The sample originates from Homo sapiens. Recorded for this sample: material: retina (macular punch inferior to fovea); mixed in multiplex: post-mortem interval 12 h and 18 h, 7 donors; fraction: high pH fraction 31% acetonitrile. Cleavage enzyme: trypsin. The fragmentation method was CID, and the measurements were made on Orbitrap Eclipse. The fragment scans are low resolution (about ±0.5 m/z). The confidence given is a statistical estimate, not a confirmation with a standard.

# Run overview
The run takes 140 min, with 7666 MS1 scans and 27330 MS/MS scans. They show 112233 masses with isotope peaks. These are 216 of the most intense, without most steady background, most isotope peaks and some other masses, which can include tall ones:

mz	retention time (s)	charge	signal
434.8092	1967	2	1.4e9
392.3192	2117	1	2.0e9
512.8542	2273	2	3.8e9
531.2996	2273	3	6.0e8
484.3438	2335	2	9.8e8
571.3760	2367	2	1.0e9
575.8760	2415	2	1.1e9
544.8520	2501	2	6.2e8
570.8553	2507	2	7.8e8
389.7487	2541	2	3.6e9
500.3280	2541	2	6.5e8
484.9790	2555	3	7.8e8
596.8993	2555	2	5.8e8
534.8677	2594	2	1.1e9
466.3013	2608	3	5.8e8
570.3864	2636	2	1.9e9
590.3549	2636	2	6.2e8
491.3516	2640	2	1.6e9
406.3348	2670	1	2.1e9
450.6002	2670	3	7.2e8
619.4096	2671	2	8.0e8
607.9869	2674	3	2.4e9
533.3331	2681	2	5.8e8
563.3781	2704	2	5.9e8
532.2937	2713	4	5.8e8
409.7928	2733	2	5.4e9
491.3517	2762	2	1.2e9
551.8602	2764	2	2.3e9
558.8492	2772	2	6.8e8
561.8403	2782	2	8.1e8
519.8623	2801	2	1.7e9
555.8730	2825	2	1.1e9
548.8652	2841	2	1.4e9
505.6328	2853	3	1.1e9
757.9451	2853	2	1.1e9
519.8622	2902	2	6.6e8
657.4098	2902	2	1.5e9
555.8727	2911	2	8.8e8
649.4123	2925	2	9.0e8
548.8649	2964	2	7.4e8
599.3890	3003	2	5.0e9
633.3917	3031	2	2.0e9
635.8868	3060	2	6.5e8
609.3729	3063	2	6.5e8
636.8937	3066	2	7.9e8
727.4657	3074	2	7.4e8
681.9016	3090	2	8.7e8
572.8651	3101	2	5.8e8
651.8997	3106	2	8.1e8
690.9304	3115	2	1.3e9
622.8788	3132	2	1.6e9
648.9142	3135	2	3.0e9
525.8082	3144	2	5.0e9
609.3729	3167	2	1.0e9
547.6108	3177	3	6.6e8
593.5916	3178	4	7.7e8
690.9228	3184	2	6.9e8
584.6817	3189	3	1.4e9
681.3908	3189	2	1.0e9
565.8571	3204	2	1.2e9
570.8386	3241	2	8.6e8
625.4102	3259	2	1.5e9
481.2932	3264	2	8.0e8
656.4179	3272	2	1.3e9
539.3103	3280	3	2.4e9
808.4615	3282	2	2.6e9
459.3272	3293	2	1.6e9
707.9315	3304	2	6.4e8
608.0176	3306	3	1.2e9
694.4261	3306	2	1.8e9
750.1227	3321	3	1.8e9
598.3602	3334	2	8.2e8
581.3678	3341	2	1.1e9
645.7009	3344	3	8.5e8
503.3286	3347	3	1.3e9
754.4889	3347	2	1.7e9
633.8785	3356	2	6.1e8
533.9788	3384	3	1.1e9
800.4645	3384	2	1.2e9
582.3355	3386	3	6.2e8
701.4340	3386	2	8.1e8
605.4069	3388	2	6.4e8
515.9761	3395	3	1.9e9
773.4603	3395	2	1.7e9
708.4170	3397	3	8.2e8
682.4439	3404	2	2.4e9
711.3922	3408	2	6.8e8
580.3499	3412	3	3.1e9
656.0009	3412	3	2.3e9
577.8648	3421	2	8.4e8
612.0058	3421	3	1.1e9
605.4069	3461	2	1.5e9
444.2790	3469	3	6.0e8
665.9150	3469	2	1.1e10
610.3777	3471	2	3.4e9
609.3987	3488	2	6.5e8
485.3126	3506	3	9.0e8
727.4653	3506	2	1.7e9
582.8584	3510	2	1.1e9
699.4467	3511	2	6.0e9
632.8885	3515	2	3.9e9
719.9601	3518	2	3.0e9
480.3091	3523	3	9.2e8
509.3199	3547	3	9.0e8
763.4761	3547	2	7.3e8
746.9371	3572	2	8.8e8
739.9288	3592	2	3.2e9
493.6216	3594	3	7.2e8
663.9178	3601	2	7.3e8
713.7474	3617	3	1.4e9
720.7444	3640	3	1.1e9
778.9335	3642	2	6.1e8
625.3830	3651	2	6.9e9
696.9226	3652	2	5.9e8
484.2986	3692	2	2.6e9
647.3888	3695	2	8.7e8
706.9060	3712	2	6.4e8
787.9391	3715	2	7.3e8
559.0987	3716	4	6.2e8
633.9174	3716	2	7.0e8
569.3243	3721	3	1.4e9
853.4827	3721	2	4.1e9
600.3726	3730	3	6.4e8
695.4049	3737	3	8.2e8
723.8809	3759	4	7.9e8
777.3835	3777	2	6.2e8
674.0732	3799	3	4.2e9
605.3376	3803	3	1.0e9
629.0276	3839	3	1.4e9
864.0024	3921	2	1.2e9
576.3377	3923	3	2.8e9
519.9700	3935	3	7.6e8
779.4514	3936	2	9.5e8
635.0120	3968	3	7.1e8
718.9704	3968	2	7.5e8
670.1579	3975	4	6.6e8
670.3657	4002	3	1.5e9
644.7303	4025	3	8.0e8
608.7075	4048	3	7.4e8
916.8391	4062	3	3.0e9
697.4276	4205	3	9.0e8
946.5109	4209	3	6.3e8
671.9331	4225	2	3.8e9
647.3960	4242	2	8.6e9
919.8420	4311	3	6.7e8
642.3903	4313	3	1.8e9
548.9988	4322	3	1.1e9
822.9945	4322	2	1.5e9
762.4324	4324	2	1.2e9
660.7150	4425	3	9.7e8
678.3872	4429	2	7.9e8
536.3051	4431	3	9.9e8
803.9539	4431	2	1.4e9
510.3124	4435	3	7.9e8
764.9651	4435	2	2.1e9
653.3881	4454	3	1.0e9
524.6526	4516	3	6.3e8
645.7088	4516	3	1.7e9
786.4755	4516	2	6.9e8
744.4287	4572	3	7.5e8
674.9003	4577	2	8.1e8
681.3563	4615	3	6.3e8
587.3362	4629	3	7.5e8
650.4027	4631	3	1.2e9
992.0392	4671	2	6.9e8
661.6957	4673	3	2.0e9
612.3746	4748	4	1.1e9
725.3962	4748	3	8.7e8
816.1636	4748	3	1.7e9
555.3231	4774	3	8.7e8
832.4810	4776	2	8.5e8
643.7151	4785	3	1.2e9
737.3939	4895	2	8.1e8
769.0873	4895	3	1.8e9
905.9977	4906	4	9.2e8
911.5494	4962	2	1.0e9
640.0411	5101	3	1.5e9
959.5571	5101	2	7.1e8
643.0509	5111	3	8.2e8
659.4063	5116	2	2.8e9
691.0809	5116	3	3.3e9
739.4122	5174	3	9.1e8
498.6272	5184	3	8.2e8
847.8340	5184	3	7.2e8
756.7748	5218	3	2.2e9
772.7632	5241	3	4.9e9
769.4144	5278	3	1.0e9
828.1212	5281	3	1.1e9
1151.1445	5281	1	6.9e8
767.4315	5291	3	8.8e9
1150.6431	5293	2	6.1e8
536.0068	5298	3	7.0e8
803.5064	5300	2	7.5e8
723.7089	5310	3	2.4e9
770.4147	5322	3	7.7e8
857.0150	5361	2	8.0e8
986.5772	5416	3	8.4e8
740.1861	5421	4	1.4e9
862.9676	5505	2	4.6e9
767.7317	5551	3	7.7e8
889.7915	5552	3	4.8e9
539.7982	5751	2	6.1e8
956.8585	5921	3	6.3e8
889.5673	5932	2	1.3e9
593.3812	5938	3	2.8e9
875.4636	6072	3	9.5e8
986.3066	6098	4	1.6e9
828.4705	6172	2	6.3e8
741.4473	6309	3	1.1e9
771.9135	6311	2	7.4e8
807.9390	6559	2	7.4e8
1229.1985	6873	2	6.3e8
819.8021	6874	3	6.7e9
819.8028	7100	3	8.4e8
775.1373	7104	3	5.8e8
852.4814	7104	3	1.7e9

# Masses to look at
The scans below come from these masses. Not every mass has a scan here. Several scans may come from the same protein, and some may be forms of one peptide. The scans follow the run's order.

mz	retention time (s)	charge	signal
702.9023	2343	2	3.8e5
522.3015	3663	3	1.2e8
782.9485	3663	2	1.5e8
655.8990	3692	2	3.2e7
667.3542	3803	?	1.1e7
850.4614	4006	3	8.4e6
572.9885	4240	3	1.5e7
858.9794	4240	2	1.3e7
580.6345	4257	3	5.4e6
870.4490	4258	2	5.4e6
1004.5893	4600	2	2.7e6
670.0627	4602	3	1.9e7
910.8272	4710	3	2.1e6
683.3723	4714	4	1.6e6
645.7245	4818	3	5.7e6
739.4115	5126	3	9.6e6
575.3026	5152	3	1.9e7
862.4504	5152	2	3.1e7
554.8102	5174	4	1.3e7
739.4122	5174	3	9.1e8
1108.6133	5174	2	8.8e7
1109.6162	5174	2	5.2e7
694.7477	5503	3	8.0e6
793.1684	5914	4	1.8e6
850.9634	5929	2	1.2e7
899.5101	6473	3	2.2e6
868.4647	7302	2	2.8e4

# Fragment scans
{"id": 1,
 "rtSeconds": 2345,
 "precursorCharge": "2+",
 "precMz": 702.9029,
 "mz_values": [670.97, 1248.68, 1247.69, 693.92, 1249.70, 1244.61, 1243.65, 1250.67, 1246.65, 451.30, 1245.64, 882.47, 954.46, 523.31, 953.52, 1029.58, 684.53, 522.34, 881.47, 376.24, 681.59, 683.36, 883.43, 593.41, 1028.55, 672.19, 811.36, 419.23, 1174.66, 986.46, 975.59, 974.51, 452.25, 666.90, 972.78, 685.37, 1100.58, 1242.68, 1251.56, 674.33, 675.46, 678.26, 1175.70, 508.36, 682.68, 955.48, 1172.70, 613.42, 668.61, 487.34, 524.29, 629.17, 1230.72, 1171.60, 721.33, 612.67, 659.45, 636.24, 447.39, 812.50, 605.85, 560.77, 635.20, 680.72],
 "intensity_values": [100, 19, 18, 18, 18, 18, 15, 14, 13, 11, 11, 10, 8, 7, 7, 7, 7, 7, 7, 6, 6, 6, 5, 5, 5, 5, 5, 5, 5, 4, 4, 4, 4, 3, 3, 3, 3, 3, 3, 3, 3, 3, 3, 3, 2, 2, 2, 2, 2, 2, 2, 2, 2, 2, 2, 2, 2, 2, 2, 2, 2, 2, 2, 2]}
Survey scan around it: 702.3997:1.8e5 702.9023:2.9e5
Peptide: unassigned

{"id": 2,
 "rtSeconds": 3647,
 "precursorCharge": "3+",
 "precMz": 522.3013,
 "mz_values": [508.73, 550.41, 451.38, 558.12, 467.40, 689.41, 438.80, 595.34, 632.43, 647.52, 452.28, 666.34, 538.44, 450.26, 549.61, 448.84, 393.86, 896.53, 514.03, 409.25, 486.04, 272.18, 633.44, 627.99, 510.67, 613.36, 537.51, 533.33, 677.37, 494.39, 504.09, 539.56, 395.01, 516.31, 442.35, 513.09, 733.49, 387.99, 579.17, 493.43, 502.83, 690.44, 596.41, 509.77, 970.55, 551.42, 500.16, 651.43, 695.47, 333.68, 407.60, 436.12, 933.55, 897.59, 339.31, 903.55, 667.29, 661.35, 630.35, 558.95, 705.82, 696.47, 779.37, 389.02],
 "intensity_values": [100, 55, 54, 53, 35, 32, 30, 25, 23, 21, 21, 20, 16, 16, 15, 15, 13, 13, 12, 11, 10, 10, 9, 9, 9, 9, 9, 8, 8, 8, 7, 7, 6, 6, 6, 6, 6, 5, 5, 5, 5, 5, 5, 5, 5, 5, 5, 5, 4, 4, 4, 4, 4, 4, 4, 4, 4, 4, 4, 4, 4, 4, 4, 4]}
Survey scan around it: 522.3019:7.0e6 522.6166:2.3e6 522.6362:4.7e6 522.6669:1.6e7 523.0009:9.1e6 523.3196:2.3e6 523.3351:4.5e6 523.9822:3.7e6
Peptide: (+304.21)-DLVGPLAWHPR
Conf.: 0.99
Lower-ranked matches: none close
Source protein: NAD-dependent protein deacetylase sirtuin-3, mitochondrial (SIRT3, Q9NTG7)
Fragment assignments: 272.18: y(2), 333.68: y(5)++, 393.86: b(5)++, 409.25: y(3), 438.80: y(7)++, 450.26: b(6)++, 467.40: y(8)++, 486.04: b(7)++, 533.33: b(2), 595.34: y(4), 596.41: y(4) M+1, 632.43: b(3), 633.44: b(3) M+1, 647.52: b(9)++, 666.34: y(5), 667.29: y(5) M+1, 689.41: b(4), 690.44: b(4) M+1, 779.37: y(6), 933.55: y(8), 970.55: b(7)

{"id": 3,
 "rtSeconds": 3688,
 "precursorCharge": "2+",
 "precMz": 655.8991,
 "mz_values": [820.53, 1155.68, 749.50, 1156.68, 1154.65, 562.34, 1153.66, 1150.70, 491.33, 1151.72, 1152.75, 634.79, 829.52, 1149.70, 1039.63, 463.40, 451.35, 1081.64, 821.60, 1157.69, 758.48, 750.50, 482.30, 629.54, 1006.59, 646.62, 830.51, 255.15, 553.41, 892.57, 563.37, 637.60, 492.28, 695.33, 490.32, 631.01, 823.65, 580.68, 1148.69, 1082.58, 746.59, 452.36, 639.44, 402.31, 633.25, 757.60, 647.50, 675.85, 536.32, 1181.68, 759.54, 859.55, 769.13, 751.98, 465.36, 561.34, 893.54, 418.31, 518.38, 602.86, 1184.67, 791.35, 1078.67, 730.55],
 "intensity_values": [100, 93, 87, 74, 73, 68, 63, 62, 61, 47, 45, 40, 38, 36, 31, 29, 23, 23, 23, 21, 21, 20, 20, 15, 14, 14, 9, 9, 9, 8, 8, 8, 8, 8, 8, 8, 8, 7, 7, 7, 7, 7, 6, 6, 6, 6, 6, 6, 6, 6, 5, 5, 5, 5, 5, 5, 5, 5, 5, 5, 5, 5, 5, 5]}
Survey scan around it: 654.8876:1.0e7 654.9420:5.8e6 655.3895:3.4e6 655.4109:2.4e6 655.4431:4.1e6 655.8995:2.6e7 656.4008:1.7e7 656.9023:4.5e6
Peptide: (+304.21)-WAPVAPLPR
Conf.: 0.99
Lower-ranked matches: none close
Source protein: Kelch repeat and BTB domain-containing protein 11 (KBTBD11, O94819)
Fragment assignments: 255.15: y(2)-NH3, 463.40: a(1), 465.36: y(4)-NH3, 482.30: y(4), 491.33: b(1), 492.28: b(1) M+1, 536.32: y(5)-NH3, 553.41: y(5), 562.34: b(2), 563.37: b(2) M+1, 730.55: a(4), 749.50: y(7), 750.50: y(7) M+1, 758.48: b(4), 759.54: b(4) M+1, 820.53: y(8), 821.60: y(8) M+1, 829.52: b(5), 830.51: b(5) M+1, 1039.63: b(7)

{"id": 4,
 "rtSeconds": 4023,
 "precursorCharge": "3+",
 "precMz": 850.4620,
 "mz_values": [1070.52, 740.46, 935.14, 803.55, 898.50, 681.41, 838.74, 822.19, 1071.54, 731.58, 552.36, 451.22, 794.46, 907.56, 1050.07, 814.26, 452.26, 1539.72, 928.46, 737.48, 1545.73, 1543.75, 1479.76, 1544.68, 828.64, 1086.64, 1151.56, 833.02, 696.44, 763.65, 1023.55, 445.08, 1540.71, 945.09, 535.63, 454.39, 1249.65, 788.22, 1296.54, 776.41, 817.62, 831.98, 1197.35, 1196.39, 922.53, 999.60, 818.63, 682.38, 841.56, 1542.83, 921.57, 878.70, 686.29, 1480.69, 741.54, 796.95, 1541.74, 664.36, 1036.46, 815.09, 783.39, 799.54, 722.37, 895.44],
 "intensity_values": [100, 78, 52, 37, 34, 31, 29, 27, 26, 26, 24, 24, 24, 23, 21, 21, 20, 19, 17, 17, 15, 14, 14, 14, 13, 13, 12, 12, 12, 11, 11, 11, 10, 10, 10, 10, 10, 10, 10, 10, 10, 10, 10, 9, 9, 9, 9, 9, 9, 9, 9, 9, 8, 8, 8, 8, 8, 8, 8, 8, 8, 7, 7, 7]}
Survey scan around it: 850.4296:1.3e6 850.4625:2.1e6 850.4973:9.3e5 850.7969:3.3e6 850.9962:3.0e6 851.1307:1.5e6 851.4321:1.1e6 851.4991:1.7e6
Peptide: (+304.21)-FPASSLYPSGSQTQIETK(+304.21)
Conf.: 0.99
Lower-ranked matches: none close
Source protein: Dystonin (DST, Q03001)
Fragment assignments: 451.22: y(1), 552.36: y(2), 664.36: y(3)-NH3, 681.41: y(3), 682.38: y(3) M+1, 731.58: y(11)-H2O++, 740.46: y(11)++, 776.41: b(5)-H2O or y(4)-H2O, 794.46: y(4) or b(5), 822.19: y(12)++, 878.70: y(13)++ or b(14)++, 907.56: b(6), 922.53: y(5), 935.14: b(15)++, 999.60: b(16)++, 1023.55: y(6), 1070.52: b(7), 1071.54: b(7) M+1, 1151.56: y(7), 1479.76: y(11), 1480.69: y(11) M+1

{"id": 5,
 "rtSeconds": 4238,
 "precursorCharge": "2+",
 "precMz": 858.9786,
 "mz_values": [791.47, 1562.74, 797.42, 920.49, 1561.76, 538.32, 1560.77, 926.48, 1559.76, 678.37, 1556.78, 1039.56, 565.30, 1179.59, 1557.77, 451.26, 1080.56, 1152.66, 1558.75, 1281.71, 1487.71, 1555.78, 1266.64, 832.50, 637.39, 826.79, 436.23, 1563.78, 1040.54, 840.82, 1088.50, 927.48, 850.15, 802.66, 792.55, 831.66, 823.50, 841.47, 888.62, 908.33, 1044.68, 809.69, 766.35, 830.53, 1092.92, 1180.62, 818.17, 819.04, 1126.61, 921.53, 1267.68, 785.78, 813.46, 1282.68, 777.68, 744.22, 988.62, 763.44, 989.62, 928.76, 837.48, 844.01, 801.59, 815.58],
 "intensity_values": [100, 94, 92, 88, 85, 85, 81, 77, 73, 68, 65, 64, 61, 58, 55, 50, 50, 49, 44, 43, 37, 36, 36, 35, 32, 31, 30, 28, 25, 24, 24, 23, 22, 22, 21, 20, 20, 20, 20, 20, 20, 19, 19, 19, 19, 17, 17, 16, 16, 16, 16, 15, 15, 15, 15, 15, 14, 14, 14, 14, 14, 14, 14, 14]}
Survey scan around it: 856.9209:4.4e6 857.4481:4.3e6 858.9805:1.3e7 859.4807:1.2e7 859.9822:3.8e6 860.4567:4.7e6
Peptide: (+304.21)-MELLEC(+57.02)VSK(+304.21)
Conf.: 0.99
Lower-ranked matches: none close
Source protein: Retinoschisin (RS1, O15537)
Fragment assignments: 436.23: b(1), 451.26: y(1), 538.32: y(2), 565.30: b(2), 637.39: y(3), 678.37: b(3), 763.44: a(4), 791.47: b(4), 792.55: b(4) M+1, 797.42: y(4), 850.15: parent-H2O++, 920.49: b(5), 921.53: b(5) M+1, 926.48: y(5), 927.48: y(5) M+1, 1039.56: y(6), 1040.54: y(6) M+1, 1080.56: b(6), 1152.66: y(7), 1179.59: b(7), 1180.62: b(7) M+1, 1266.64: b(8), 1267.68: b(8) M+1, 1281.71: y(8), 1282.68: y(8) M+1

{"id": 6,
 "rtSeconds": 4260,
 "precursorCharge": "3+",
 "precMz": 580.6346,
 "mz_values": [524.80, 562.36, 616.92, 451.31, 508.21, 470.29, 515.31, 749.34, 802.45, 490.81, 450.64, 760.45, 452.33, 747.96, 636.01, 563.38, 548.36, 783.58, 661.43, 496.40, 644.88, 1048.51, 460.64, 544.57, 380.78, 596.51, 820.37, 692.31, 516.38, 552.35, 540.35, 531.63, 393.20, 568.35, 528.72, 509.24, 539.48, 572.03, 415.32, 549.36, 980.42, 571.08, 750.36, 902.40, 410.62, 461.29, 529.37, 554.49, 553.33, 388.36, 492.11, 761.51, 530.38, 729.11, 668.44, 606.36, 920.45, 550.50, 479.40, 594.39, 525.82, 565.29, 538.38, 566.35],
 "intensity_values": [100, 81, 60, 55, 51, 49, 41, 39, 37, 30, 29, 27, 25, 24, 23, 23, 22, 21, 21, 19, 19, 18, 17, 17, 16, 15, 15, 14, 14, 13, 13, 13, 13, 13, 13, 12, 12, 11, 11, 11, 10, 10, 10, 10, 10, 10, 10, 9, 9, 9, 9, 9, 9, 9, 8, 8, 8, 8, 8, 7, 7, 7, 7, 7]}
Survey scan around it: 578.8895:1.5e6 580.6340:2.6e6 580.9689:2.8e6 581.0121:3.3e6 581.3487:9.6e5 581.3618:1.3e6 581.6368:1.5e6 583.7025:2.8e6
Peptide: (+304.21)-WGLVC(+57.02)AGLADM(+15.99)AR
Conf.: 0.99
Lower-ranked matches: none close
Source protein: Mitochondrial pyruvate carrier 2 (MPC2, O95563)
Fragment assignments: 393.20: y(3), 410.62: y(8)++, 490.81: y(9)++, 496.40: b(6)++, 508.21: y(4), 509.24: y(4) M+1, 524.80: b(7)++, 540.35: y(10)++, 548.36: b(2), 549.36: b(2) M+1, 616.92: b(9)++, 661.43: b(3), 692.31: y(6), 747.96: b(11)++, 749.34: y(7), 750.36: y(7) M+1, 760.45: b(4), 761.51: b(4) M+1, 783.58: b(12)++, 820.37: y(8), 920.45: b(5), 980.42: y(9), 1048.51: b(7)

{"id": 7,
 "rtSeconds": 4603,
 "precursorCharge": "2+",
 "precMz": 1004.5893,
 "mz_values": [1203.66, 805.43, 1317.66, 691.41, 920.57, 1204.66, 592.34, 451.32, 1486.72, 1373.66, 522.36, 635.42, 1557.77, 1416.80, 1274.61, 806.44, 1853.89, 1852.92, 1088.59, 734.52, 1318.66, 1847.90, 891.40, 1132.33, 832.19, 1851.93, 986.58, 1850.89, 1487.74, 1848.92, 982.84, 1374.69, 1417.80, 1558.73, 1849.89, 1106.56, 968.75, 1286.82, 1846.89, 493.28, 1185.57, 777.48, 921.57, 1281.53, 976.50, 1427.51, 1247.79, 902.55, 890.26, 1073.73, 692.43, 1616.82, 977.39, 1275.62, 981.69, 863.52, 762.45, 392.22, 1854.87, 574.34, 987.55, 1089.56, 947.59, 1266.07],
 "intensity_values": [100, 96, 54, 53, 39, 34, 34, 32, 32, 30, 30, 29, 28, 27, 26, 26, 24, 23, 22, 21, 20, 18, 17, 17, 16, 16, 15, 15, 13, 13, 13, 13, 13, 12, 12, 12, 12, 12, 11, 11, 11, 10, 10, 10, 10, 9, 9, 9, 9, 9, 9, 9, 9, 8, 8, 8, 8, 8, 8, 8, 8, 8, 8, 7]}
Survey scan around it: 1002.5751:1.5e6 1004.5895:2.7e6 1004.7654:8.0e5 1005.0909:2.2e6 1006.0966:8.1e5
Peptide: (+304.21)-STVVNPWGEVLAK(+304.21)
Conf.: 0.99
Lower-ranked matches: none close
Source protein: Omega-amidase NIT2 (NIT2, Q9NQR4)
Fragment assignments: 392.22: b(1), 451.32: y(1), 493.28: b(2), 522.36: y(2), 574.34: b(3)-H2O, 592.34: b(3), 635.42: y(3), 691.41: b(4), 692.43: b(4) M+1, 734.52: y(4), 777.48: a(5), 805.43: b(5), 806.44: b(5) M+1, 863.52: y(5), 902.55: b(6), 920.57: y(6), 921.57: y(6) M+1, 1088.59: b(7), 1106.56: y(7), 1203.66: y(8), 1204.66: y(8) M+1, 1274.61: b(9), 1275.62: b(9) M+1, 1317.66: y(9), 1318.66: y(9) M+1, 1373.66: b(10), 1374.69: b(10) M+1, 1416.80: y(10), 1417.80: y(10) M+1, 1486.72: b(11), 1487.74: b(11) M+1, 1557.77: b(12), 1558.73: b(12) M+1, 1616.82: y(12)

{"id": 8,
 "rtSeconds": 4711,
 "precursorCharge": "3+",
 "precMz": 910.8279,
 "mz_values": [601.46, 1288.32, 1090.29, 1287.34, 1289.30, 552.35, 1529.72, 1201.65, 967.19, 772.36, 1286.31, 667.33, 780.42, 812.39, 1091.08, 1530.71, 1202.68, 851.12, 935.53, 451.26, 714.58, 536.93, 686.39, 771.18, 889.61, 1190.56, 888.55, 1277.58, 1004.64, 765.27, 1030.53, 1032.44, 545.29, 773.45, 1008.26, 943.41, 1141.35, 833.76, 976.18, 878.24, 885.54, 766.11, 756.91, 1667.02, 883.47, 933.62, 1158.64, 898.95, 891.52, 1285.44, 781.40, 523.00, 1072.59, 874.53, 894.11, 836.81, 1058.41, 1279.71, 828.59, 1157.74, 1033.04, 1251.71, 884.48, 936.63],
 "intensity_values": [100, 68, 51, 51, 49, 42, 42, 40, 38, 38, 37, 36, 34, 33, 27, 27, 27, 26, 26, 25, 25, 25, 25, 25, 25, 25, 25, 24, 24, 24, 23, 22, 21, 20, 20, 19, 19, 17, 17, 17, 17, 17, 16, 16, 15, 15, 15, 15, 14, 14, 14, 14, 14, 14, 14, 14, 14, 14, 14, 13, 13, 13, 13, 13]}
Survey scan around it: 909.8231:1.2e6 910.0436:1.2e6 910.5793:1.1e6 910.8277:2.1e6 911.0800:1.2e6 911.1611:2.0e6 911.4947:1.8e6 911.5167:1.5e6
Peptide: (+304.21)-LLIQYHEPELC(+57.02)SYLDTK(+304.21)
Conf.: 0.99
Lower-ranked matches: none close
Source protein: TBC1 domain family member 23 (TBC1D23, Q9NUY8)
Fragment assignments: 451.26: y(1), 536.93: b(6)++, 552.35: y(2), 601.46: b(7)++, 667.33: y(3), 714.58: b(9)++, 765.27: y(10)++, 771.18: b(10)++, 780.42: y(4), 781.40: y(4) M+1, 851.12: b(11)++, 885.54: b(12)-H2O++, 935.53: b(5), 936.63: b(5) M+1, 943.41: y(5), 967.19: b(13)-H2O++, 976.18: b(13)++, 1030.53: y(6), 1032.44: b(14)++, 1072.59: b(6), 1090.29: b(15)++, 1190.56: y(7), 1201.65: b(7), 1202.68: b(7) M+1, 1529.72: y(10), 1530.71: y(10) M+1

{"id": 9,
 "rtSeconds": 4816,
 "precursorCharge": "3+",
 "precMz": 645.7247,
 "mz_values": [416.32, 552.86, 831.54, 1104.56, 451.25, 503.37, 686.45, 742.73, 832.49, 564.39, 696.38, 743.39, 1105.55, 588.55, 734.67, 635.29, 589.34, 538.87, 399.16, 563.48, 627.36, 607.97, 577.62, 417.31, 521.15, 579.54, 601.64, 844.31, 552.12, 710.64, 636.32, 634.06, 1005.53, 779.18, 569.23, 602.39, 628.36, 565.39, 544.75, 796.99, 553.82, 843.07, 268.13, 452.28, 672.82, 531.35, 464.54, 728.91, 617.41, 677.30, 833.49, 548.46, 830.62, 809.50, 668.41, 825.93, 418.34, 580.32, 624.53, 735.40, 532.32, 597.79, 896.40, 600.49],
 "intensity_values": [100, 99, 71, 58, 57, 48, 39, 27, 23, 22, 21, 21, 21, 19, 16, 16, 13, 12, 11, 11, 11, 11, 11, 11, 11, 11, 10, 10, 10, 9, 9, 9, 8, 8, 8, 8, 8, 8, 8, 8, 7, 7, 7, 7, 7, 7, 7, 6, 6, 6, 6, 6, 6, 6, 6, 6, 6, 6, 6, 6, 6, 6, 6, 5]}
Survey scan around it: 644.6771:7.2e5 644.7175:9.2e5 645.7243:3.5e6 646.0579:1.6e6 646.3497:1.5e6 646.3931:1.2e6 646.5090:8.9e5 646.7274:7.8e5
Peptide: (+304.21)-AAC(+57.02)LLDGVPVALK(+304.21)
Conf.: 0.99
Lower-ranked matches: none close
Source protein: Serine/threonine-protein kinase Nek7 (NEK7, Q8TDX7)
Fragment assignments: 416.32: y(5)++, 451.25: y(1), 452.28: y(1) M+1, 503.37: b(7)++, 552.12: y(8)++, 552.86: b(8)++, 564.39: y(2), 565.39: y(2) M+1, 601.64: b(9)++, 617.41: y(3)-H2O, 635.29: y(3), 686.45: b(11)++, 743.39: b(12)++, 831.54: y(5), 832.49: y(5) M+1, 833.49: b(5), 1005.53: b(7), 1104.56: b(8), 1105.55: b(8) M+1

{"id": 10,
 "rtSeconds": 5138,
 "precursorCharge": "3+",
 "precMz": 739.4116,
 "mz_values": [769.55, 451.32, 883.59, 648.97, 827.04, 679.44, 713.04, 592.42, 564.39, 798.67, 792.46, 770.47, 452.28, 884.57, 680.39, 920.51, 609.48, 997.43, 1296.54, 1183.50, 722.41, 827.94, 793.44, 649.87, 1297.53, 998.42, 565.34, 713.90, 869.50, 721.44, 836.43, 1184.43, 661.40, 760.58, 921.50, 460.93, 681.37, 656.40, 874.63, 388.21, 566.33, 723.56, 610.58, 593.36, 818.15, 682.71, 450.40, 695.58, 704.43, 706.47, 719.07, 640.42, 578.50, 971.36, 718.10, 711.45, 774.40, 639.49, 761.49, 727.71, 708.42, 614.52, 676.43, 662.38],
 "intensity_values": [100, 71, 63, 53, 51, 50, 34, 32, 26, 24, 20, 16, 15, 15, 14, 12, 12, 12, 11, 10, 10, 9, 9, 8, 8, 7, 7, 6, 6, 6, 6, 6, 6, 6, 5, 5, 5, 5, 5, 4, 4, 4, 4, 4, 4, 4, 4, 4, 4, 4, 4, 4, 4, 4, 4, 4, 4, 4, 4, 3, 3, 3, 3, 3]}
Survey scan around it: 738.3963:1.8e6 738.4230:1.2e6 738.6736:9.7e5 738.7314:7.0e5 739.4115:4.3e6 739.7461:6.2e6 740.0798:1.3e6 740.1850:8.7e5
Peptide: (+304.21)-FQDSSQWLQIDLK(+304.21)
Conf.: 0.99
Lower-ranked matches: none close
Source protein: Retinoschisin (RS1, O15537)
Fragment assignments: 451.32: y(1), 564.39: y(2), 565.34: y(2) M+1, 592.42: b(7)++, 648.97: b(8)++, 661.40: y(3)-H2O, 679.44: y(3), 680.39: y(3) M+1, 713.04: b(9)++, 718.10: y(9)++, 769.55: b(10)++, 792.46: y(4), 793.44: y(4) M+1, 827.04: b(11)++, 869.50: b(5), 883.59: b(12)++, 920.51: y(5), 921.50: y(5) M+1, 997.43: b(6), 998.42: b(6) M+1, 1183.50: b(7), 1184.43: b(7) M+1, 1296.54: b(8), 1297.53: b(8) M+1

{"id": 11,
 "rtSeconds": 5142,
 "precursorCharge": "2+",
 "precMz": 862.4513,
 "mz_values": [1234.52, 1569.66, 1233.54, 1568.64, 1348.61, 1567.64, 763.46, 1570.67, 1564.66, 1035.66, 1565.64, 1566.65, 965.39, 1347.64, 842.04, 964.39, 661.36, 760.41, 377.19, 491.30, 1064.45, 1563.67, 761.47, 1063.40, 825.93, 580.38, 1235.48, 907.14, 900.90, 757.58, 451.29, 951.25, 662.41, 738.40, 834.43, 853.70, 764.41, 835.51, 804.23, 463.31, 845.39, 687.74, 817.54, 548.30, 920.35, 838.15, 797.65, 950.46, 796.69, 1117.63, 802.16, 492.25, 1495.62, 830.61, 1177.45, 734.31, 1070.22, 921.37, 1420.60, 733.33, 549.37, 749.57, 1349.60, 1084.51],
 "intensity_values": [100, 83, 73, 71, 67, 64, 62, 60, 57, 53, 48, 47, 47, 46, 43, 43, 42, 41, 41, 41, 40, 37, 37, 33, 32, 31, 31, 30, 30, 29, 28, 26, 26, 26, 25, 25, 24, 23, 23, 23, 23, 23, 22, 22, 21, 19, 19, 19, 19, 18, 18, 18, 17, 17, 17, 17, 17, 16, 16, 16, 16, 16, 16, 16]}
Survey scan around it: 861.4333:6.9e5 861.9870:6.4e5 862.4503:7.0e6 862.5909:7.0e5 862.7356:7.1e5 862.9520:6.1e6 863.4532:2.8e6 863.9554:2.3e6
Relative to scan 6, the neutral mass is about 15.99 Da lighter. Shared peaks include scan 6's b(2), b(3), b(4) and b(5). Moved by the same mass: scan 6's y(3) to 377.19, y(7) to 733.33, y(8) to 804.23, y(9) to 964.39.
Peptide: (+304.21)-WGLVC(+57.02)AGLADMAR
Conf.: 0.99
Lower-ranked matches: none close
Source protein: Mitochondrial pyruvate carrier 2 (MPC2, O95563)
Fragment assignments: 377.19: y(3), 463.31: a(1), 491.30: b(1), 548.30: b(2), 661.36: b(3), 733.33: y(7), 760.41: b(4), 804.23: y(8), 853.70: parent-H2O++, 920.35: b(5), 964.39: y(9), 1063.40: y(10), 1233.54: y(12), 1347.64: b(10)

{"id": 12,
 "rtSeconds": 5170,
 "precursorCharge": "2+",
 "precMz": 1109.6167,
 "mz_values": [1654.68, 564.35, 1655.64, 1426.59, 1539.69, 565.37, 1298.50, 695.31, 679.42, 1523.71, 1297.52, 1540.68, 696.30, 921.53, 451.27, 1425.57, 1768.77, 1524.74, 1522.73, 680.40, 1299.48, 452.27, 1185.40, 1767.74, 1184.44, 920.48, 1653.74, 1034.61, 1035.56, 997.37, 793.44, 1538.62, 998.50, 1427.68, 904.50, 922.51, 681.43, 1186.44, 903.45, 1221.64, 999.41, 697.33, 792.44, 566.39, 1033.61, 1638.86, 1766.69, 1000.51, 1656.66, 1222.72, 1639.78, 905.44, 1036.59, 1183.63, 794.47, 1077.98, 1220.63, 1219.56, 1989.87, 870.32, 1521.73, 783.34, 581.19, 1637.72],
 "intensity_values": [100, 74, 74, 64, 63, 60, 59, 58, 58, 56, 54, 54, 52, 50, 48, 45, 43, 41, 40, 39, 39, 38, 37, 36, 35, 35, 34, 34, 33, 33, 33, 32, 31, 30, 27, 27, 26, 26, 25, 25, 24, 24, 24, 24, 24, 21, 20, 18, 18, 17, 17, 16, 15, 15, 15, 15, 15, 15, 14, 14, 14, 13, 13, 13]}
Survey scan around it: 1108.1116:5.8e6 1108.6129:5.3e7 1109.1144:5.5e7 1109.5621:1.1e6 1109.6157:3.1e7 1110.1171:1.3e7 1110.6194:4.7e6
Peptide: (+304.21)-FQ(+0.98)DSSQWLQIDLK(+304.21) via the M+1 peak
Conf.: 0.85
Lower-ranked matches: none close
Source protein: Retinoschisin (RS1, O15537)
Fragment assignments: 451.27: y(1), 564.35: y(2), 581.19: b(2), 679.42: y(3), 783.34: b(4), 792.44: y(4), 870.32: b(5), 903.45: y(5)-NH3, 920.48: y(5), 1033.61: y(6), 1184.44: b(7), 1219.56: y(7), 1297.52: b(8), 1425.57: b(9), 1521.73: y(10) or b(10)-NH3, 1538.62: b(10), 1653.74: b(11)

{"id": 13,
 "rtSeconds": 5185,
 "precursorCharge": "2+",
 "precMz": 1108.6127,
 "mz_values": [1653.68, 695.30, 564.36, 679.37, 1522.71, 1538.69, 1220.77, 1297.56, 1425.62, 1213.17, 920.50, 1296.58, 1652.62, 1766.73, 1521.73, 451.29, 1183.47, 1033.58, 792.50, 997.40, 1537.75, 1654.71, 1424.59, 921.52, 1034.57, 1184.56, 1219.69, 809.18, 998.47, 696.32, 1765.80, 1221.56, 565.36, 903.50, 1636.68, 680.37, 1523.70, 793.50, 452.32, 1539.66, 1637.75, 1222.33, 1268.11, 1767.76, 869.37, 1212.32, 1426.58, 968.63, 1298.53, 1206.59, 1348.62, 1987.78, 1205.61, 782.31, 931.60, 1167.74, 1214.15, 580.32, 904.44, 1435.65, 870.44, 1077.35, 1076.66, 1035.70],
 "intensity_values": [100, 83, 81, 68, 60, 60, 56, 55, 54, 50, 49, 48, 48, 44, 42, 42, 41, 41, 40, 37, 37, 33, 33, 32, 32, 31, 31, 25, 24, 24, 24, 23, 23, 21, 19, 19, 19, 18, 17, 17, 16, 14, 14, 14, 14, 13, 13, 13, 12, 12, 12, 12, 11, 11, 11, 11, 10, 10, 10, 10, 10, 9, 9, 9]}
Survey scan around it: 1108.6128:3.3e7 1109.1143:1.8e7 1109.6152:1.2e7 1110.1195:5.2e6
Same neutral mass as scan 10, in a different charge state. Shared peaks include that scan's b(6), b(7), b(8), y(1), y(2), y(3), y(4) and y(5).
Peptide: (+304.21)-FQDSSQWLQIDLK(+304.21)
Conf.: 0.99
Lower-ranked matches: none close
Source protein: Retinoschisin (RS1, O15537)
Fragment assignments: 451.29: y(1), 564.36: y(2), 565.36: y(2) M+1, 580.32: b(2), 679.37: y(3), 680.37: y(3) M+1, 695.30: b(3), 696.32: b(3) M+1, 782.31: b(4), 792.50: y(4), 793.50: y(4) M+1, 869.37: b(5), 870.44: b(5) M+1, 903.50: y(5)-NH3, 904.44: y(5)-NH3 M+1, 920.50: y(5), 921.52: y(5) M+1, 997.40: b(6), 998.47: b(6) M+1, 1033.58: y(6), 1034.57: y(6) M+1, 1183.47: b(7), 1184.56: b(7) M+1, 1219.69: y(7), 1296.58: b(8), 1424.59: b(9), 1521.73: y(10), 1537.75: b(10), 1636.68: y(11), 1637.75: y(11) M+1, 1652.62: b(11), 1765.80: b(12)

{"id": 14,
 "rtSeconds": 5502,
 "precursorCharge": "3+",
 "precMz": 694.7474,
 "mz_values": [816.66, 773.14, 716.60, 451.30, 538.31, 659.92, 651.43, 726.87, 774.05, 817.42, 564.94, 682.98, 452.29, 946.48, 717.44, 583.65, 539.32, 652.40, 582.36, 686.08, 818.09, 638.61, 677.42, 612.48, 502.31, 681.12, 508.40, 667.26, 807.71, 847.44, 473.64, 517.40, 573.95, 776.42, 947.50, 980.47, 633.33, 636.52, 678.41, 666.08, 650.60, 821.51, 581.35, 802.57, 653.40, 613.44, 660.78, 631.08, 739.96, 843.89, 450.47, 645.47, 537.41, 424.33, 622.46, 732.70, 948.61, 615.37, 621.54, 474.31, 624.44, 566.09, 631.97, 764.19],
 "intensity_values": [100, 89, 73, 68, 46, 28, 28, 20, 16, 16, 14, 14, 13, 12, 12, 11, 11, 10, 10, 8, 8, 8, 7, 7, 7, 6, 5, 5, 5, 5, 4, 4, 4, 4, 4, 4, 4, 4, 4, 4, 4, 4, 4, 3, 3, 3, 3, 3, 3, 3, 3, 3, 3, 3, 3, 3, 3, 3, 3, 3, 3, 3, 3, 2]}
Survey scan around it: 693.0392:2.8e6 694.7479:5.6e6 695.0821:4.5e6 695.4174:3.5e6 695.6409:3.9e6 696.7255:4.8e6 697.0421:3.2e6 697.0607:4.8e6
Peptide: (+304.21)-ALESAAVSLDGILSK(+304.21)
Conf.: 0.99
Lower-ranked matches: none close
Source protein: Nesprin-1 (SYNE1, Q8NF91)
Fragment assignments: 451.30: y(1), 452.29: y(1) M+1, 538.31: y(2), 539.32: y(2) M+1, 564.94: b(9)-H2O++, 651.43: y(3), 652.40: y(3) M+1, 659.92: b(11)++, 716.60: b(12)++, 773.14: b(13)++, 776.42: b(5), 816.66: b(14)++, 821.51: y(5), 847.44: b(6), 946.48: b(7), 947.50: b(7) M+1

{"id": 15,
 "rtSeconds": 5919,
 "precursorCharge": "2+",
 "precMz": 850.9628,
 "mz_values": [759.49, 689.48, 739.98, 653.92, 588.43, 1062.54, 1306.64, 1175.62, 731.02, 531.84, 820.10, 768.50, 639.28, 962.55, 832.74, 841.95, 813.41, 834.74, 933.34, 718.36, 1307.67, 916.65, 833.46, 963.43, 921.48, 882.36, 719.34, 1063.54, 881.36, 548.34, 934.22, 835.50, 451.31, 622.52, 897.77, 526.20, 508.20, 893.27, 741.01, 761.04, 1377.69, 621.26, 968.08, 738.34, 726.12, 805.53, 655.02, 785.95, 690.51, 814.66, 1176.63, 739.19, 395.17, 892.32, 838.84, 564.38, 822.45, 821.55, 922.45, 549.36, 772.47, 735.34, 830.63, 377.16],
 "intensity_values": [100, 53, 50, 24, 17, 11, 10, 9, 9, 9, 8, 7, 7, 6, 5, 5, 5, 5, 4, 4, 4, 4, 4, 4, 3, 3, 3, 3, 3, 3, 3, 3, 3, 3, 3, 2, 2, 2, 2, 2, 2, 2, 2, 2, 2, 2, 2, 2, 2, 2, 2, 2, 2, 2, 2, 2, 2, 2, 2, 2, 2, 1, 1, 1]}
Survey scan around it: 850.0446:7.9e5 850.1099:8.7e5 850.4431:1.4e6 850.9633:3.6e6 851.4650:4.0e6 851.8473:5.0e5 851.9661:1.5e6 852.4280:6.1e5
Peptide: (+304.21)-LSTAQSAVLMATGF
Conf.: 0.90
Lower-ranked matches: none close
Source protein: Mitochondrial pyruvate carrier 2 (MPC2, O95563)
Fragment assignments: 395.17: y(4), 508.20: y(5)-H2O, 526.20: y(5), 588.43: b(3)-H2O, 621.26: y(6)-H2O, 639.28: y(6), 738.34: y(7), 805.53: b(5), 841.95: parent-H2O++, 1062.54: b(8), 1063.54: b(8) M+1, 1175.62: b(9), 1176.63: b(9) M+1, 1306.64: b(10), 1307.67: b(10) M+1, 1377.69: b(11)

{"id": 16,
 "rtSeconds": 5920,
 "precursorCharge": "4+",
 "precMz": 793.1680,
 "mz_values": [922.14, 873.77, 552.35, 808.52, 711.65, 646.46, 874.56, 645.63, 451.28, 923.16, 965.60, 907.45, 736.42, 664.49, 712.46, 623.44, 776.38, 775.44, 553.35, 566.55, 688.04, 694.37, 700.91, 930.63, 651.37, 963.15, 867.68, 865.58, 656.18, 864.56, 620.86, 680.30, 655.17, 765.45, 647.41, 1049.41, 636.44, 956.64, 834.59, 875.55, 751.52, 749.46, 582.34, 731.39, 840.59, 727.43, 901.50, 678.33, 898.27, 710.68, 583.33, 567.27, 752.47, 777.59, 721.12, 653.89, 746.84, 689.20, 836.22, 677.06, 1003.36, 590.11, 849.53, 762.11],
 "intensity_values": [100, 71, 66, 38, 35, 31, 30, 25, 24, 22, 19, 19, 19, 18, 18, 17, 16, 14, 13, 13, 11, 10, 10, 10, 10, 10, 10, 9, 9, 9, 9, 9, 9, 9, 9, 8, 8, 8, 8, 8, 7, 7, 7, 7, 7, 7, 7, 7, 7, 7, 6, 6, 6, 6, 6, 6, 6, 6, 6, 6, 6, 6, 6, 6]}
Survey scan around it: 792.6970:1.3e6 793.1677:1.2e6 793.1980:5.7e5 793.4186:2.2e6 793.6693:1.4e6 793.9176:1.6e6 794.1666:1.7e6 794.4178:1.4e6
Peptide: (+304.21)-ALSEGC(+57.02)PLLEQLNISWC(+57.02)DQVTK(+304.21)
Conf.: 0.99
Lower-ranked matches: none close
Source protein: F-box/LRR-repeat protein 20 (FBXL20, Q96IG2)
Fragment assignments: 451.28: y(1), 552.35: y(2), 553.35: y(2) M+1, 620.86: y(7)++, 651.37: y(3), 664.49: y(8)++, 808.52: b(12)++, 834.59: y(11)++, 865.58: b(13)++, 922.14: b(14)++, 956.64: b(15)-H2O++, 963.15: y(13)++, 965.60: b(15)++

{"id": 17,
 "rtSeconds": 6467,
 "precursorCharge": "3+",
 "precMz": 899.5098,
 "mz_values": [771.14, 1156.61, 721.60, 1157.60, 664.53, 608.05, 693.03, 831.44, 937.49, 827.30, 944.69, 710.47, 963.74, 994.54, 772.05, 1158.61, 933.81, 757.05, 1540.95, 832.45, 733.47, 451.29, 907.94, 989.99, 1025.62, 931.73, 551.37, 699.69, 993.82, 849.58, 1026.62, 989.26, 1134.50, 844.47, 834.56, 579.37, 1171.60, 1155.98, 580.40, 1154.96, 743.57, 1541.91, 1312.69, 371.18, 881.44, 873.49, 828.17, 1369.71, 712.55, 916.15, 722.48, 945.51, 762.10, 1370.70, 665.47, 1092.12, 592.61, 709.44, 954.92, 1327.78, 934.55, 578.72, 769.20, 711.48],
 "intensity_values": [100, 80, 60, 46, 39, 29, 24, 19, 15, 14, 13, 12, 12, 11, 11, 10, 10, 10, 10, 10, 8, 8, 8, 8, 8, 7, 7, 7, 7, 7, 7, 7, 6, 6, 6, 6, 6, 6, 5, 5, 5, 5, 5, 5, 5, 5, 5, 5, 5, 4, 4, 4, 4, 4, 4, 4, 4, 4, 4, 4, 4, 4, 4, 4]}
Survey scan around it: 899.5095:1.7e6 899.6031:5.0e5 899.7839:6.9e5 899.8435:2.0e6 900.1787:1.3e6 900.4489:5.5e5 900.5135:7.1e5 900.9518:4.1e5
Peptide: (+304.21)-SLDLTGPLLLGGVPDLPESFPVR
Conf.: 0.90
Lower-ranked matches: none close
Source protein: Cadherin EGF LAG seven-pass G-type receptor 2 (CELSR2, Q9HCU4)
Fragment assignments: 371.18: y(3), 608.05: b(9)++, 664.53: b(10)++, 693.03: b(11)++, 712.55: b(12)-H2O++, 721.60: b(12)++, 733.47: b(4), 762.10: b(13)-H2O++, 771.14: b(13)++, 831.44: y(7), 832.45: y(7) M+1, 834.56: b(5), 873.49: b(6)-H2O, 933.81: b(16)++, 944.69: y(8), 945.51: y(8) M+1, 1156.61: y(10), 1157.60: y(10) M+1, 1312.69: y(12), 1327.78: b(10), 1369.71: y(13), 1370.70: y(13) M+1, 1540.95: b(13), 1541.91: b(13) M+1

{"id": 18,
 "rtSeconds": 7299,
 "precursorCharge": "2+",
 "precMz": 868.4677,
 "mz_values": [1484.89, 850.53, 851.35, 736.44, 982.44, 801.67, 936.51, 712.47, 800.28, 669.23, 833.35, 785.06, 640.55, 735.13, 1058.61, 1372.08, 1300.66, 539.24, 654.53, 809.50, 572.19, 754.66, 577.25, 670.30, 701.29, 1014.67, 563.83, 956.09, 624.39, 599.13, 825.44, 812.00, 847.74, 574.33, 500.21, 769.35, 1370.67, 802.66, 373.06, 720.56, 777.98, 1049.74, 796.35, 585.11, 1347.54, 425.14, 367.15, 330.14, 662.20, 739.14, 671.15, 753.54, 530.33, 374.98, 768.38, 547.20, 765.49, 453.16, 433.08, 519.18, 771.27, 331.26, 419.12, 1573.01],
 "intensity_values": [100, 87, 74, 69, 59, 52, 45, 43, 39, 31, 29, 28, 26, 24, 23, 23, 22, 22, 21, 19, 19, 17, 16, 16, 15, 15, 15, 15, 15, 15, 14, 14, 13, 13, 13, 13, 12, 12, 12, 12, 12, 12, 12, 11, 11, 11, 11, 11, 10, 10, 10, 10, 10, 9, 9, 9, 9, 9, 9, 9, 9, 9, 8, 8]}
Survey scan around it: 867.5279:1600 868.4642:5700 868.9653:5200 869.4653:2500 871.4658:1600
Peptide: unknown

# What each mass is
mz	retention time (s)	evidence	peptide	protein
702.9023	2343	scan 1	no label	-
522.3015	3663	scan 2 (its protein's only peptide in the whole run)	(+304.21)-DLVGPLAWHPR	SIRT3 (rests on one peptide)
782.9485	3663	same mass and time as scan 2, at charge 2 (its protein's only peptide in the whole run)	(+304.21)-DLVGPLAWHPR	SIRT3 (rests on one peptide)
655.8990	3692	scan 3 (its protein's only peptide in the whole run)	(+304.21)-WAPVAPLPR	KBTBD11 (rests on one peptide)
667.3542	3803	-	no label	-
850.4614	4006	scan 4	(+304.21)-FPASSLYPSGSQTQIETK(+304.21)	DST
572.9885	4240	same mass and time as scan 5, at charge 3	(+304.21)-MELLEC(+57.02)VSK(+304.21)	RS1
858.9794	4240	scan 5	(+304.21)-MELLEC(+57.02)VSK(+304.21)	RS1
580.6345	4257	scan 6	(+304.21)-WGLVC(+57.02)AGLADM(+15.99)AR	MPC2
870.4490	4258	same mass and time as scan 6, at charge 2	(+304.21)-WGLVC(+57.02)AGLADM(+15.99)AR	MPC2
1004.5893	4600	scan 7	(+304.21)-STVVNPWGEVLAK(+304.21)	NIT2
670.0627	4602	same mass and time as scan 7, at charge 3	(+304.21)-STVVNPWGEVLAK(+304.21)	NIT2
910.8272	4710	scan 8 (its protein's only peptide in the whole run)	(+304.21)-LLIQYHEPELC(+57.02)SYLDTK(+304.21)	TBC1D23 (rests on one peptide)
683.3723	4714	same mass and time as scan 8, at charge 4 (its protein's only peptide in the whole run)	(+304.21)-LLIQYHEPELC(+57.02)SYLDTK(+304.21)	TBC1D23 (rests on one peptide)
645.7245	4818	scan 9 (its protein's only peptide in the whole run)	(+304.21)-AAC(+57.02)LLDGVPVALK(+304.21)	NEK7 (rests on one peptide)
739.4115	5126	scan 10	(+304.21)-FQDSSQWLQIDLK(+304.21)	RS1
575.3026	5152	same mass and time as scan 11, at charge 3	(+304.21)-WGLVC(+57.02)AGLADMAR	MPC2
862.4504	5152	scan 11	(+304.21)-WGLVC(+57.02)AGLADMAR	MPC2
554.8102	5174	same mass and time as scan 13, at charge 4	(+304.21)-FQDSSQWLQIDLK(+304.21)	RS1
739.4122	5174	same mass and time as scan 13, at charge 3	(+304.21)-FQDSSQWLQIDLK(+304.21)	RS1
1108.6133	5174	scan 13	(+304.21)-FQDSSQWLQIDLK(+304.21)	RS1
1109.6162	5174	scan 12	(+304.21)-FQ(+0.98)DSSQWLQIDLK(+304.21) via the M+1 peak	RS1
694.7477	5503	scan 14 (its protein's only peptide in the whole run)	(+304.21)-ALESAAVSLDGILSK(+304.21)	SYNE1 (rests on one peptide)
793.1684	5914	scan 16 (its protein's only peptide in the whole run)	(+304.21)-ALSEGC(+57.02)PLLEQLNISWC(+57.02)DQVTK(+304.21)	FBXL20 (rests on one peptide)
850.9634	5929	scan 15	(+304.21)-LSTAQSAVLMATGF	MPC2
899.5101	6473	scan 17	(+304.21)-SLDLTGPLLLGGVPDLPESFPVR	CELSR2
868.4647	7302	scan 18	no label	-

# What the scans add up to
- Scans 5, 10, 12 and 13: 2 peptides of Retinoschisin (RS1, O15537). These scans cover residues 116-128 and 214-222 of its 224 residues.
- Scans 6, 11 and 15: 2 peptides of Mitochondrial pyruvate carrier 2 (MPC2, O95563). These scans cover residues 50-62 and 67-80 of its 127 residues.